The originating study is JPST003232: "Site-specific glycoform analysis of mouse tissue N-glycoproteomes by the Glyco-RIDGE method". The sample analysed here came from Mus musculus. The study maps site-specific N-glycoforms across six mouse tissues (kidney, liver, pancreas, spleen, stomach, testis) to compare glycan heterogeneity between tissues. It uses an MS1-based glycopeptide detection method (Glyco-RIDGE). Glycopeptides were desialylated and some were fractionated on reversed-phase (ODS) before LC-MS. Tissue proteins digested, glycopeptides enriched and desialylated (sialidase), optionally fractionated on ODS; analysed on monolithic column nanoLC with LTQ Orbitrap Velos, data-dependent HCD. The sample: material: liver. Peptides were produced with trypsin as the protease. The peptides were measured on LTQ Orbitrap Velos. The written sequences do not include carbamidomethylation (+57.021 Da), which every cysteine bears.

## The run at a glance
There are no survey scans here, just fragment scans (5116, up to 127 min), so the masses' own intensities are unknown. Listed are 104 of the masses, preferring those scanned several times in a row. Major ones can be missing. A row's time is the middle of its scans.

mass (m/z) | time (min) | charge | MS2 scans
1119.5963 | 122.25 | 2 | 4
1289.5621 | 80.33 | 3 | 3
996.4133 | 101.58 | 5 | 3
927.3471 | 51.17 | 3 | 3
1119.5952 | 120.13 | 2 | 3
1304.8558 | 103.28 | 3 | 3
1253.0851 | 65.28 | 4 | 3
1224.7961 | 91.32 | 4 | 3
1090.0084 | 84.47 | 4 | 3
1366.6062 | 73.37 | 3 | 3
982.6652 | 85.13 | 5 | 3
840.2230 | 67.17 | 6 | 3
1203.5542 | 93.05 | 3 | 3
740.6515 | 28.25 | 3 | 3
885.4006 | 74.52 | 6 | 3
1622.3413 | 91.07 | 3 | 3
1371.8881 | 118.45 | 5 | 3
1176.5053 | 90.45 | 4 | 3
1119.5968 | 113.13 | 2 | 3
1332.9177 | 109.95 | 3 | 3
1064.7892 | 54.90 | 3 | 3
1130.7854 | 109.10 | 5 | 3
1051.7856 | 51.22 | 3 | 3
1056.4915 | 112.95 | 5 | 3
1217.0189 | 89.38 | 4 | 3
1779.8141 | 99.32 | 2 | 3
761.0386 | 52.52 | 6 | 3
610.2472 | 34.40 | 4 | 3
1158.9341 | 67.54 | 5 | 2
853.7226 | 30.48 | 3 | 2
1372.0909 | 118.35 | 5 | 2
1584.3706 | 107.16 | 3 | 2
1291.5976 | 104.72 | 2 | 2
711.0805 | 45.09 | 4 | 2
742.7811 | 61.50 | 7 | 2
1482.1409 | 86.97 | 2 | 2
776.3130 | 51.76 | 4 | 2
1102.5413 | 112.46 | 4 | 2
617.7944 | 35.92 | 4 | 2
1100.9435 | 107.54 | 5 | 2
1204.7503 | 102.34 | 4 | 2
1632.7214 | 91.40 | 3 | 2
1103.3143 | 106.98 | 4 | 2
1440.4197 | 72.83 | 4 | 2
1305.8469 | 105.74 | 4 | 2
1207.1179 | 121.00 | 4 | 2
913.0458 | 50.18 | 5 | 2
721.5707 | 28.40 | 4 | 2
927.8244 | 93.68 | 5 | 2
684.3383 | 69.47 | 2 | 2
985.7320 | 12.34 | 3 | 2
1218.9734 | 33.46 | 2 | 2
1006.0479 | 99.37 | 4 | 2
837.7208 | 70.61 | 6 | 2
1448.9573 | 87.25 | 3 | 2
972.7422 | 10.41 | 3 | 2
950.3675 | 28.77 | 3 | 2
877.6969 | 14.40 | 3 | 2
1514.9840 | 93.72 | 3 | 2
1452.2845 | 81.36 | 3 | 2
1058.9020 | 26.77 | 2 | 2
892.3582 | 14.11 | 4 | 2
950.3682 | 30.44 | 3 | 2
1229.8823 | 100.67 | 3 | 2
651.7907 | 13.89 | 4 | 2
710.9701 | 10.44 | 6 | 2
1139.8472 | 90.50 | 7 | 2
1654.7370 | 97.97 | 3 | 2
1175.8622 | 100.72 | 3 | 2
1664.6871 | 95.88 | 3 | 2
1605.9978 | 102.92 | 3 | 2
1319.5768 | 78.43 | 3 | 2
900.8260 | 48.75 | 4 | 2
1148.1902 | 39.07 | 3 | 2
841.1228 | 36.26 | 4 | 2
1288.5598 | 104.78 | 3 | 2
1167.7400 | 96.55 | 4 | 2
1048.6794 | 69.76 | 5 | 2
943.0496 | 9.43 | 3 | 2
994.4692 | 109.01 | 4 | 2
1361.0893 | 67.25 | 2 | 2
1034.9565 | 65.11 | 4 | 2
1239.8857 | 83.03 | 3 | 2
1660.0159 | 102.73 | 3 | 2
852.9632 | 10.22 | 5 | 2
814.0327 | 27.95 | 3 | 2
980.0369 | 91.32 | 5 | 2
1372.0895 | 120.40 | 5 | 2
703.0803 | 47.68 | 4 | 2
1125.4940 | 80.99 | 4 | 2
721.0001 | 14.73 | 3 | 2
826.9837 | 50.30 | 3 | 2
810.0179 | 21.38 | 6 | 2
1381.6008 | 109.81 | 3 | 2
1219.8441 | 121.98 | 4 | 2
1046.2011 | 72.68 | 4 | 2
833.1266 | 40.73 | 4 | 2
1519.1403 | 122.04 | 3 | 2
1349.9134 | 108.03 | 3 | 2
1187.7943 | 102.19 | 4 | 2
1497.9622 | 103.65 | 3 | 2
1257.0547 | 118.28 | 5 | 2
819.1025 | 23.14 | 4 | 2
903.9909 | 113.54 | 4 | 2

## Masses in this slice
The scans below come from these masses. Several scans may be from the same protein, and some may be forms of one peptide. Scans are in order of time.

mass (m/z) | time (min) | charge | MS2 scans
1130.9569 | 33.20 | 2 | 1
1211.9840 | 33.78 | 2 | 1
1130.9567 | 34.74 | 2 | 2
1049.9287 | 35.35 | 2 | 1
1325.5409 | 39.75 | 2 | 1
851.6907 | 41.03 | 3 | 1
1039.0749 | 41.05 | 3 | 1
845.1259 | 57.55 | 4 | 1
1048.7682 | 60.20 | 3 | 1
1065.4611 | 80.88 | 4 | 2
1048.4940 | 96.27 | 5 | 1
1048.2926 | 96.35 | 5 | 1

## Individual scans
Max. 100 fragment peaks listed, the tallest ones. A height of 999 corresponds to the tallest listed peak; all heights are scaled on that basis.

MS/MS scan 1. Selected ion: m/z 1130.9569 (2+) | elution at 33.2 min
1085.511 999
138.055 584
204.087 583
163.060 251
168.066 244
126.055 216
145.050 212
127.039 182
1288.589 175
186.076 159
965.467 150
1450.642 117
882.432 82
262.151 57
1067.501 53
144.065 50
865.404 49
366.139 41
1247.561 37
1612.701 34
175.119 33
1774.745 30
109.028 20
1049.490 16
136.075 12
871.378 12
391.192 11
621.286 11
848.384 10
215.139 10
Candidate: LTYN[Glycan:HexNAc2Hex6]ESR (prob. 0.90)
From: Scavenger receptor class B member 1 (Scarb1, Q61009)
Interpreted peaks: 175.119 y1 +R | 262.151 y2 +S | 391.192 y3 +E | 215.139 b2 +LT | 621.286 b5 +YNE | 138.055 oxonium HexNAc fragment | 144.065 oxonium HexNAc fragment | 168.066 oxonium HexNAc-2H2O | 186.076 oxonium HexNAc-H2O | 204.087 oxonium HexNAc | 366.139 oxonium HexHexNAc | 882.432 Y0 | 1085.511 Y1 | 1288.589 Y2 | 1450.642 Y3 | 1612.701 Y4 | 1774.745 Y5 | 136.075 Y immonium

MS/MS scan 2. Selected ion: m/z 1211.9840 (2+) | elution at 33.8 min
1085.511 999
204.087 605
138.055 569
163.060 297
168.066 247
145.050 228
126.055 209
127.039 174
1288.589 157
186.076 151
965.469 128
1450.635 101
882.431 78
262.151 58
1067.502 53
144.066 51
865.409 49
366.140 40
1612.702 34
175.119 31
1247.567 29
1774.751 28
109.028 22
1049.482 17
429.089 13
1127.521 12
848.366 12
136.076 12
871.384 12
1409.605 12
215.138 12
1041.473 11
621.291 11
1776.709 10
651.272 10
Candidate: LTYN[Glycan:HexNAc2Hex7]ESR (prob. 0.90)
From: Scavenger receptor class B member 1 (Scarb1, Q61009)
Interpreted peaks: 175.119 y1 +R | 262.151 y2 +S | 215.138 b2 +LT | 621.291 b5 +YNE | 651.272 y5-NH3 | 138.055 oxonium HexNAc fragment | 144.066 oxonium HexNAc fragment | 168.066 oxonium HexNAc-2H2O | 186.076 oxonium HexNAc-H2O | 204.087 oxonium HexNAc | 366.140 oxonium HexHexNAc | 882.431 Y0 | 1085.511 Y1 | 1288.589 Y2 | 1450.635 Y3 | 1612.702 Y4 | 1774.751 Y5 | 136.076 Y immonium

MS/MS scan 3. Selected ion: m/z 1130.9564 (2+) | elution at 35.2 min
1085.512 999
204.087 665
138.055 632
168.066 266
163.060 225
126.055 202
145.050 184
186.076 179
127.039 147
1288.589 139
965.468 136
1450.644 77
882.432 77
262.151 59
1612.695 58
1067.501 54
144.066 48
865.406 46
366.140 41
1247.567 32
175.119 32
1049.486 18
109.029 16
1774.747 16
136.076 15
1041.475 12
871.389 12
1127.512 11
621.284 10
Candidate: LTYN[Glycan:HexNAc2Hex6]ESR (prob. 0.90)
From: Scavenger receptor class B member 1 (Scarb1, Q61009)
Interpreted peaks: 175.119 y1 +R | 262.151 y2 +S | 621.284 b5 | 138.055 oxonium HexNAc fragment | 144.066 oxonium HexNAc fragment | 168.066 oxonium HexNAc-2H2O | 186.076 oxonium HexNAc-H2O | 204.087 oxonium HexNAc | 366.140 oxonium HexHexNAc | 882.432 Y0 | 1085.512 Y1 | 1288.589 Y2 | 1450.644 Y3 | 1612.695 Y4 | 1774.747 Y5 | 136.076 Y immonium

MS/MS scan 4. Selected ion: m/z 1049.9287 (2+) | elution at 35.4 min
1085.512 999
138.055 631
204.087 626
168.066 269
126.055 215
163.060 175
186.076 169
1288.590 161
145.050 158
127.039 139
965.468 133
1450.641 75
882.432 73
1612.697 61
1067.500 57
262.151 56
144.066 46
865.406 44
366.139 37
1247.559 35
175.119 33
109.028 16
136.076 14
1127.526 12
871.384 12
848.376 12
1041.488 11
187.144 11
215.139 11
Candidate: LTYN[Glycan:HexNAc2Hex5]ESR (prob. 0.90)
From: Scavenger receptor class B member 1 (Scarb1, Q61009)
Interpreted peaks: 175.119 y1 +R | 262.151 y2 +S | 215.139 b2 +LT | 187.144 a2 | 138.055 oxonium HexNAc fragment | 144.066 oxonium HexNAc fragment | 168.066 oxonium HexNAc-2H2O | 186.076 oxonium HexNAc-H2O | 204.087 oxonium HexNAc | 366.139 oxonium HexHexNAc | 882.432 Y0 | 1085.512 Y1 | 1288.590 Y2 | 1450.641 Y3 | 1612.697 Y4 | 136.076 Y immonium

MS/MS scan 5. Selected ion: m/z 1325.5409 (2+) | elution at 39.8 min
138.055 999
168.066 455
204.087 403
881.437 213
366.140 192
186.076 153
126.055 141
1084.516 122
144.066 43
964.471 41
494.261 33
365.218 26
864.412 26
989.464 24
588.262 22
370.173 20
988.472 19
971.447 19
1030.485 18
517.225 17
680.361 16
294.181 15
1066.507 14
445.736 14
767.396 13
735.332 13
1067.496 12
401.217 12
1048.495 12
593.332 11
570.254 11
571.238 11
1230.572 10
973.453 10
Candidate: N[Glycan:HexNAc4Hex5Fuc1]SSVEAFK (prob. 0.90)
From: Endothelin-converting enzyme 1 (Ece1, Q4PZA2)
Interpreted peaks: 294.181 y2 +FK | 365.218 y3 +A | 494.261 y4 +E | 593.332 y5 +V | 680.361 y6 +S | 767.396 y7 +S | 517.225 b5 | 588.262 b6 +A | 735.332 b7 +F | 370.173 b4-H2O | 570.254 b6-H2O | 571.238 b6-NH3 | 138.055 oxonium HexNAc fragment | 144.066 oxonium HexNAc fragment | 168.066 oxonium HexNAc-2H2O | 186.076 oxonium HexNAc-H2O | 204.087 oxonium HexNAc | 366.140 oxonium HexHexNAc | 881.437 Y0 | 1084.516 Y1 | 1230.572 Y1+Fuc

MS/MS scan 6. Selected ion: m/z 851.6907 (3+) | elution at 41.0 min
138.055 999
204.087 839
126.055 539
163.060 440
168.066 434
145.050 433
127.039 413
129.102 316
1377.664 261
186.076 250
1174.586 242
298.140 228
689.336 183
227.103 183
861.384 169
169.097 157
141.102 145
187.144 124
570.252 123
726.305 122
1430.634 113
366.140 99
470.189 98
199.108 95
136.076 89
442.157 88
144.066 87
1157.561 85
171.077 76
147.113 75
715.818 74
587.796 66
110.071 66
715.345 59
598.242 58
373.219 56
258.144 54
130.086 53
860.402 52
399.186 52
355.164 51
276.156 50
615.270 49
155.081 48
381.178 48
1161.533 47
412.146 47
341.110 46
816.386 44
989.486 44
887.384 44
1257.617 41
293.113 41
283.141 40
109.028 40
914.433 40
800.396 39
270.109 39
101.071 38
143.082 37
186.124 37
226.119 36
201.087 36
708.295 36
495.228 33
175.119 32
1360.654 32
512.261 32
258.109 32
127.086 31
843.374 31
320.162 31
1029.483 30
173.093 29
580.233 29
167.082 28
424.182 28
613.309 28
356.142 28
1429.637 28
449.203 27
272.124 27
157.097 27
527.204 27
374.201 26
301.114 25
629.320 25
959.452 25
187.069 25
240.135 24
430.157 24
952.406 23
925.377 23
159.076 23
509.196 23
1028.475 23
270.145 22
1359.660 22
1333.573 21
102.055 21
Candidate: GVYELTHNN[Glycan:HexNAc2Hex6]K (prob. 0.90)
From: Probable C-mannosyltransferase DPY19L4 (Dpy19l4, A2AJQ3)
Interpreted peaks: 147.113 y1 +K | 512.261 y4 +HNN | 613.309 y5 +T | 157.097 b2 +GV | 320.162 b3 +Y | 449.203 b4 +E | 800.396 b7 +LTH | 914.433 b8 +N | 1028.475 b9 +N | 130.086 y1-NH3 | 495.228 y4-NH3 | 129.102 a2 | 138.055 oxonium HexNAc fragment | 144.066 oxonium HexNAc fragment | 168.066 oxonium HexNAc-2H2O | 186.076 oxonium HexNAc-H2O | 204.087 oxonium HexNAc | 366.140 oxonium HexHexNAc | 587.796 Y0++ | 689.336 Y1++ | 1174.586 Y0 | 1377.664 Y1 | 293.113 int. YE | 102.055 E immonium | 110.071 H immonium | 136.076 Y immonium

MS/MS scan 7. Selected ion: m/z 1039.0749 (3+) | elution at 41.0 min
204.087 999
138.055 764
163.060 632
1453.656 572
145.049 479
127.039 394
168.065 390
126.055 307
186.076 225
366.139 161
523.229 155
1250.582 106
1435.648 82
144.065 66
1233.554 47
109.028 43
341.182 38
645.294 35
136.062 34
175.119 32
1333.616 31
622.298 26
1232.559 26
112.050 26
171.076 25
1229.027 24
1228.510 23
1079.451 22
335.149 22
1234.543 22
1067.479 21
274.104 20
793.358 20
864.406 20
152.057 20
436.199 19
Candidate: ESGIQN[Glycan:HexNAc2Hex9]VSTCR (prob. 0.90)
From: Scavenger receptor class B member 1 (Scarb1, Q61009)
Interpreted peaks: 175.119 y1 +R | 335.149 y2 +C | 436.199 y3 +T | 523.229 y4 +S | 622.298 y5 +V | 864.406 y7 +QN | 274.104 b3 +ESG | 138.055 oxonium HexNAc fragment | 144.065 oxonium HexNAc fragment | 168.065 oxonium HexNAc-2H2O | 186.076 oxonium HexNAc-H2O | 204.087 oxonium HexNAc | 366.139 oxonium HexHexNAc | 1250.582 Y0 | 1453.656 Y1

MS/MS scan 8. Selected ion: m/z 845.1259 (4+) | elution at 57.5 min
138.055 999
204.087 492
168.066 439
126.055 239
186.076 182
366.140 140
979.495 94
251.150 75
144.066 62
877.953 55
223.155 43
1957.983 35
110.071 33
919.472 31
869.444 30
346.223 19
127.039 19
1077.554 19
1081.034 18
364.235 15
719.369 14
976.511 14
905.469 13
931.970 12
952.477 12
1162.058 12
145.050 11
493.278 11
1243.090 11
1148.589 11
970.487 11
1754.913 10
Candidate: HLLEN[Glycan:HexNAc4Hex5]ATASVSEAERK (prob. 0.90)
From: Endothelin-converting enzyme 1 (Ece1, Q4PZA2)
Interpreted peaks: 719.369 y6 | 905.469 y8 +SV | 976.511 y9 +A | 1077.554 y10 +T | 1148.589 y11 +A | 251.150 b2 +HL | 364.235 b3 +L | 493.278 b4 +E | 346.223 b3-H2O | 919.472 b9-H2O | 223.155 a2 | 138.055 oxonium HexNAc fragment | 144.066 oxonium HexNAc fragment | 168.066 oxonium HexNAc-2H2O | 186.076 oxonium HexNAc-H2O | 204.087 oxonium HexNAc | 366.140 oxonium HexHexNAc | 877.953 Y0++ | 979.495 Y1++ | 1081.034 Y2++ | 1162.058 Y3++ | 1243.090 Y4++ | 1754.913 Y0 | 1957.983 Y1 | 110.071 H immonium

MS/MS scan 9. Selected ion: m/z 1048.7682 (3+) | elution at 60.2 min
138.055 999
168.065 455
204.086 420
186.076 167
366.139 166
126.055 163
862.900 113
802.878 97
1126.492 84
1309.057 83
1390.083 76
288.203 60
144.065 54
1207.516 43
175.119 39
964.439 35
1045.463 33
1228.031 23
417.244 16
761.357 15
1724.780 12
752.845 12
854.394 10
Candidate: ACMN[Glycan:HexNAc4Hex5]ETRIEELR (prob. 0.90)
From: Endothelin-converting enzyme 1 (Ece1, Q4PZA2)
Interpreted peaks: 175.119 y1 +R | 288.203 y2 +L | 417.244 y3 +E | 138.055 oxonium HexNAc fragment | 144.065 oxonium HexNAc fragment | 168.065 oxonium HexNAc-2H2O | 186.076 oxonium HexNAc-H2O | 204.086 oxonium HexNAc | 366.139 oxonium HexHexNAc | 761.357 Y0++ | 862.900 Y1++ | 964.439 Y2++ | 1045.463 Y3++ | 1126.492 Y4++ | 1207.516 Y5++ | 1724.780 Y1

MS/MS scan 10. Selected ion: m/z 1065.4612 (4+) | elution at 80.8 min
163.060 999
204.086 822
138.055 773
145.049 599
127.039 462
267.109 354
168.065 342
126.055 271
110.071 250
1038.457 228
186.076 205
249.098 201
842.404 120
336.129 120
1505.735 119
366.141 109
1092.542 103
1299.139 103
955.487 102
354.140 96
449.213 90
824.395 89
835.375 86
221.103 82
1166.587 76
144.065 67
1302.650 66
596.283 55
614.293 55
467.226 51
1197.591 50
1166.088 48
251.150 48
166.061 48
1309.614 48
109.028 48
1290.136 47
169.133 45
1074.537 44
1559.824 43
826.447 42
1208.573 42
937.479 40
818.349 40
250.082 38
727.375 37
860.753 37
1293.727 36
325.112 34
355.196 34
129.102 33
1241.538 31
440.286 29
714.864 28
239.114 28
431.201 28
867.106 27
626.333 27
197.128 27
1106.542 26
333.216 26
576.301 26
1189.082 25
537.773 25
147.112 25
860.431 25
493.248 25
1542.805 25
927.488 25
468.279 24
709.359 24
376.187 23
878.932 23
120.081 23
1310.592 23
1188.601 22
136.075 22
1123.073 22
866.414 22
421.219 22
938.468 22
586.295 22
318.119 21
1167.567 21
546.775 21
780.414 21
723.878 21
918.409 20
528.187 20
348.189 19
Candidate: EHSLFLDIHPVTGIPMN[Glycan:HexNAc2Hex9]CSVK (prob. 0.90)
From: Scavenger receptor class B member 1 (Scarb1, Q61009)
Interpreted peaks: 147.112 y1 +K | 333.216 y3 +SV | 493.248 y4 +C | 835.375 y7 +PMN | 1106.542 y10 +TGI | 1302.650 y12 +PV | 267.109 b2 +EH | 354.140 b3 +S | 467.226 b4 +L | 614.293 b5 +F | 727.375 b6 +L | 842.404 b7 +D | 955.487 b8 +I | 1092.542 b9 +H | 546.775 b9++ | 723.878 b13++ | 1559.824 b14 +I | 780.414 b14++ | 129.102 y1-H2O | 818.349 y7-NH3 | 249.098 b2-H2O | 336.129 b3-H2O | 449.213 b4-H2O | 596.283 b5-H2O | 709.359 b6-H2O | 824.395 b7-H2O | 937.479 b8-H2O | 1074.537 b9-H2O | 537.773 b9-H2O++ | 586.295 b10-H2O++ | 714.864 b13-H2O++ | 239.114 a2 | 927.488 a8 | 138.055 oxonium HexNAc fragment | 144.065 oxonium HexNAc fragment | 168.065 oxonium HexNAc-2H2O | 186.076 oxonium HexNAc-H2O | 204.086 oxonium HexNAc | 366.141 oxonium HexHexNAc | 528.187 oxonium Hex2HexNAc | 1197.591 Y0++ | 1299.139 Y1++ | 169.133 int. PV-CO | 197.128 int. PV | 251.150 int. IH | 348.189 int. SLF | 355.196 int. PVTG | 376.187 int. FLD | 468.279 int. PVTGI | 110.071 H immonium | 120.081 F immonium

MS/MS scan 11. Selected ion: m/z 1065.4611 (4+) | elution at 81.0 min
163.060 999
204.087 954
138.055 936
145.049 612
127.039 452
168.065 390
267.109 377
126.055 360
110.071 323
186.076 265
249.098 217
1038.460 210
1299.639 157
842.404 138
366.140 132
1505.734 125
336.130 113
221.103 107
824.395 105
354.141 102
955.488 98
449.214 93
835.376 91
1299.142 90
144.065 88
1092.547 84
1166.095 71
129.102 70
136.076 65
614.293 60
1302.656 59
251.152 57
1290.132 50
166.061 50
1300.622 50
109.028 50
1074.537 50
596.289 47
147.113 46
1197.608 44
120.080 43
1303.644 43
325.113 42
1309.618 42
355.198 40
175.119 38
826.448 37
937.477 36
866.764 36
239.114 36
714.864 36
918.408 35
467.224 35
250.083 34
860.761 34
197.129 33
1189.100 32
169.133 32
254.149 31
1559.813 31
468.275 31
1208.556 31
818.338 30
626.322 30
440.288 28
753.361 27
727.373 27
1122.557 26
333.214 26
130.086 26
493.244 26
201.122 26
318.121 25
Candidate: EHSLFLDIHPVTGIPMN[Glycan:HexNAc2Hex9]CSVK (prob. 0.90)
From: Scavenger receptor class B member 1 (Scarb1, Q61009)
Interpreted peaks: 147.113 y1 +K | 333.214 y3 +SV | 493.244 y4 +C | 835.376 y7 +PMN | 1302.656 y12 | 267.109 b2 +EH | 354.141 b3 +S | 467.224 b4 +L | 614.293 b5 +F | 727.373 b6 +L | 842.404 b7 +D | 955.488 b8 +I | 1092.547 b9 +H | 1559.813 b14 | 129.102 y1-H2O | 130.086 y1-NH3 | 249.098 b2-H2O | 336.130 b3-H2O | 449.214 b4-H2O | 824.395 b7-H2O | 937.477 b8-H2O | 1074.537 b9-H2O | 714.864 b13-H2O++ | 239.114 a2 | 138.055 oxonium HexNAc fragment | 144.065 oxonium HexNAc fragment | 168.065 oxonium HexNAc-2H2O | 186.076 oxonium HexNAc-H2O | 204.087 oxonium HexNAc | 366.140 oxonium HexHexNAc | 1197.608 Y0++ | 1299.142 Y1++ | 169.133 int. PV-CO | 197.129 int. PV | 201.122 int. SL | 251.152 int. IH | 355.198 int. PVTG | 110.071 H immonium | 120.080 F immonium | 1299.639 Y1++ isotope

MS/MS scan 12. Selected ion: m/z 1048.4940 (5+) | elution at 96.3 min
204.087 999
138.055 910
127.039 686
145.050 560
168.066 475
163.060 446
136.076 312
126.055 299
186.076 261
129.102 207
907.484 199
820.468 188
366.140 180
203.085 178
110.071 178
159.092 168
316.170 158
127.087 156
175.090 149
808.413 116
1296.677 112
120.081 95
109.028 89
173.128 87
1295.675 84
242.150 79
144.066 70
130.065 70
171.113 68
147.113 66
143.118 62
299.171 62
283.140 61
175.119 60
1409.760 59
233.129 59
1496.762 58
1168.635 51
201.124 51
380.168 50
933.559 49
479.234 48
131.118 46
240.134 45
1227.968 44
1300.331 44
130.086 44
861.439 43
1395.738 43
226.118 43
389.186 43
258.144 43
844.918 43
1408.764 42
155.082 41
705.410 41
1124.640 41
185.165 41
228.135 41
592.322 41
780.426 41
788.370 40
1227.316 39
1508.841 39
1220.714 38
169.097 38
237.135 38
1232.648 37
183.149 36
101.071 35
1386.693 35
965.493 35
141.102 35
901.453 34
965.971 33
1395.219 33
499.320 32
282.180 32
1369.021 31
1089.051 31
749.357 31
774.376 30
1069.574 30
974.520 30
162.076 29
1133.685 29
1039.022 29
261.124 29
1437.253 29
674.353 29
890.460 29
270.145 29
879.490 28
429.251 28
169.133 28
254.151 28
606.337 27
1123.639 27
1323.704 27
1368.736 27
Candidate: AMLLNQHVPMESSHLLQFVN[Glycan:HexNAc2Hex7]WSSLLPERYKK via the M+2 peak (prob. 0.90)
From: Arylacetamide deacetylase (Aadac, Q99PG0)
Interpreted peaks: 147.113 y1 +K | 820.468 y6 | 933.559 y7 +L | 1133.685 y9 +SL | 1220.714 y10 +S | 1395.219 y23++ | 203.085 b2 +AM | 316.170 b3 +L | 429.251 b4 +L | 808.413 b7 +NQH | 907.484 b8 +V | 788.370 b14++ | 844.918 b15++ +L | 901.453 b16++ +L | 965.493 b17++ +Q | 1039.022 b18++ +F | 129.102 y1-H2O | 130.086 y1-NH3 | 705.410 y5-H2O | 1386.693 y23-NH3++ | 890.460 b8-NH3 | 175.090 a2 | 879.490 a8 | 138.055 oxonium HexNAc fragment | 144.066 oxonium HexNAc fragment | 168.066 oxonium HexNAc-2H2O | 186.076 oxonium HexNAc-H2O | 204.087 oxonium HexNAc | 366.140 oxonium HexHexNAc | 1232.648 Y0+++ | 1300.331 Y1+++ | 173.128 int. SL-CO | 201.124 int. SL | 228.135 int. LN | 237.135 int. HV | 242.150 int. LQ | 380.168 int. NQH | 479.234 int. NQHV | 101.071 Q immonium | 110.071 H immonium | 120.081 F immonium | 136.076 Y immonium | 159.092 W immonium

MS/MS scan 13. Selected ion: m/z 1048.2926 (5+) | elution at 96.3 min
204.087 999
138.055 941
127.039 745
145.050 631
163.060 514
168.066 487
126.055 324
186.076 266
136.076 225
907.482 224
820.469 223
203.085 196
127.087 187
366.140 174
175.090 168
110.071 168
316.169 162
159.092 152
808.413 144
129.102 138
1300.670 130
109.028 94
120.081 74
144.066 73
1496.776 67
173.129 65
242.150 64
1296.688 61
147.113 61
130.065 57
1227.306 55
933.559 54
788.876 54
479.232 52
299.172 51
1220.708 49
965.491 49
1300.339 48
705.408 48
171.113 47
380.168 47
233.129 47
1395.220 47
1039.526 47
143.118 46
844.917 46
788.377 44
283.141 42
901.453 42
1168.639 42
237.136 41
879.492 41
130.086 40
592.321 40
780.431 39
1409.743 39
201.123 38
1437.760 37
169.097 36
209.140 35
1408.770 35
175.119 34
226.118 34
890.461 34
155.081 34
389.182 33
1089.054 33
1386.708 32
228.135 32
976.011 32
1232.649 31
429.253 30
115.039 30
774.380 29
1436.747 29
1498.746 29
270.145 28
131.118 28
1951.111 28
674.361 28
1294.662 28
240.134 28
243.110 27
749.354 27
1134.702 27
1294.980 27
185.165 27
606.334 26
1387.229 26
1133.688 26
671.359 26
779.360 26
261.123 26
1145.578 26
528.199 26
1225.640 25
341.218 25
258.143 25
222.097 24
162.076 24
Candidate: AMLLNQHVPMESSHLLQFVN[Glycan:HexNAc2Hex7]WSSLLPERYKK via the M+1 peak (prob. 0.90)
From: Arylacetamide deacetylase (Aadac, Q99PG0)
Interpreted peaks: 147.113 y1 +K | 820.469 y6 | 933.559 y7 +L | 1220.708 y10 +SSL | 1395.220 y23++ | 203.085 b2 +AM | 316.169 b3 +L | 429.253 b4 +L | 671.359 b6 +NQ | 808.413 b7 +H | 907.482 b8 +V | 788.377 b14++ | 844.917 b15++ +L | 901.453 b16++ +L | 965.491 b17++ +Q | 1145.578 b20++ +FVN | 129.102 y1-H2O | 130.086 y1-NH3 | 705.408 y5-H2O | 1386.708 y23-NH3++ | 890.461 b8-NH3 | 779.360 b14-H2O++ | 175.090 a2 | 879.492 a8 | 138.055 oxonium HexNAc fragment | 144.066 oxonium HexNAc fragment | 168.066 oxonium HexNAc-2H2O | 186.076 oxonium HexNAc-H2O | 204.087 oxonium HexNAc | 366.140 oxonium HexHexNAc | 528.199 oxonium Hex2HexNAc | 1232.649 Y0+++ | 1300.339 Y1+++ | 173.129 int. SL-CO | 201.123 int. SL | 209.140 int. HV-CO | 228.135 int. LN | 237.136 int. HV | 242.150 int. LQ | 243.110 int. NQ | 341.218 int. LLN | 380.168 int. NQH | 674.361 int. PERYK | 110.071 H immonium | 120.081 F immonium | 136.076 Y immonium | 159.092 W immonium | 788.876 b14++ isotope | 1300.670 Y1+++ isotope

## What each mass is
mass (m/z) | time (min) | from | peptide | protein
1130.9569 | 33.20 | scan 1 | LTYN[Glycan:HexNAc2Hex6]ESR | Scarb1
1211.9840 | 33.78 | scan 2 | LTYN[Glycan:HexNAc2Hex7]ESR | Scarb1
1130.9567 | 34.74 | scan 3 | LTYN[Glycan:HexNAc2Hex6]ESR | Scarb1
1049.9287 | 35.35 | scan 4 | LTYN[Glycan:HexNAc2Hex5]ESR | Scarb1
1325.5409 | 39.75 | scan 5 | N[Glycan:HexNAc4Hex5Fuc1]SSVEAFK | Ece1
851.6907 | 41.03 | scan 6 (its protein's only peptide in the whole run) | GVYELTHNN[Glycan:HexNAc2Hex6]K | Dpy19l4 (rests on one peptide)
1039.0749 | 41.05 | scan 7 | ESGIQN[Glycan:HexNAc2Hex9]VSTCR | Scarb1
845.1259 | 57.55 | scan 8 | HLLEN[Glycan:HexNAc4Hex5]ATASVSEAERK | Ece1
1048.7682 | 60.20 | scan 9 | ACMN[Glycan:HexNAc4Hex5]ETRIEELR | Ece1
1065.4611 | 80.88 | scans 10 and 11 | EHSLFLDIHPVTGIPMN[Glycan:HexNAc2Hex9]CSVK | Scarb1
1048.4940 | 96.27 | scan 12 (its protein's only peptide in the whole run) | AMLLNQHVPMESSHLLQFVN[Glycan:HexNAc2Hex7]WSSLLPERYKK via the M+2 peak | Aadac (rests on one peptide)
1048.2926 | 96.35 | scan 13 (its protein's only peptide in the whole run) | AMLLNQHVPMESSHLLQFVN[Glycan:HexNAc2Hex7]WSSLLPERYKK via the M+1 peak | Aadac (rests on one peptide)

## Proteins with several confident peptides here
- Scans 1, 2, 3, 4, 7, 10 and 11: 3 peptides of Scavenger receptor class B member 1 (Scarb1, Q61009). These scans cover residues 285-291, 325-335 and 367-387 of its 509 residues.
- Scans 5, 8 and 9: 3 peptides of Endothelin-converting enzyme 1 (Ece1, Q4PZA2). These scans cover residues 161-176, 183-194 and 631-638 of its 769 residues.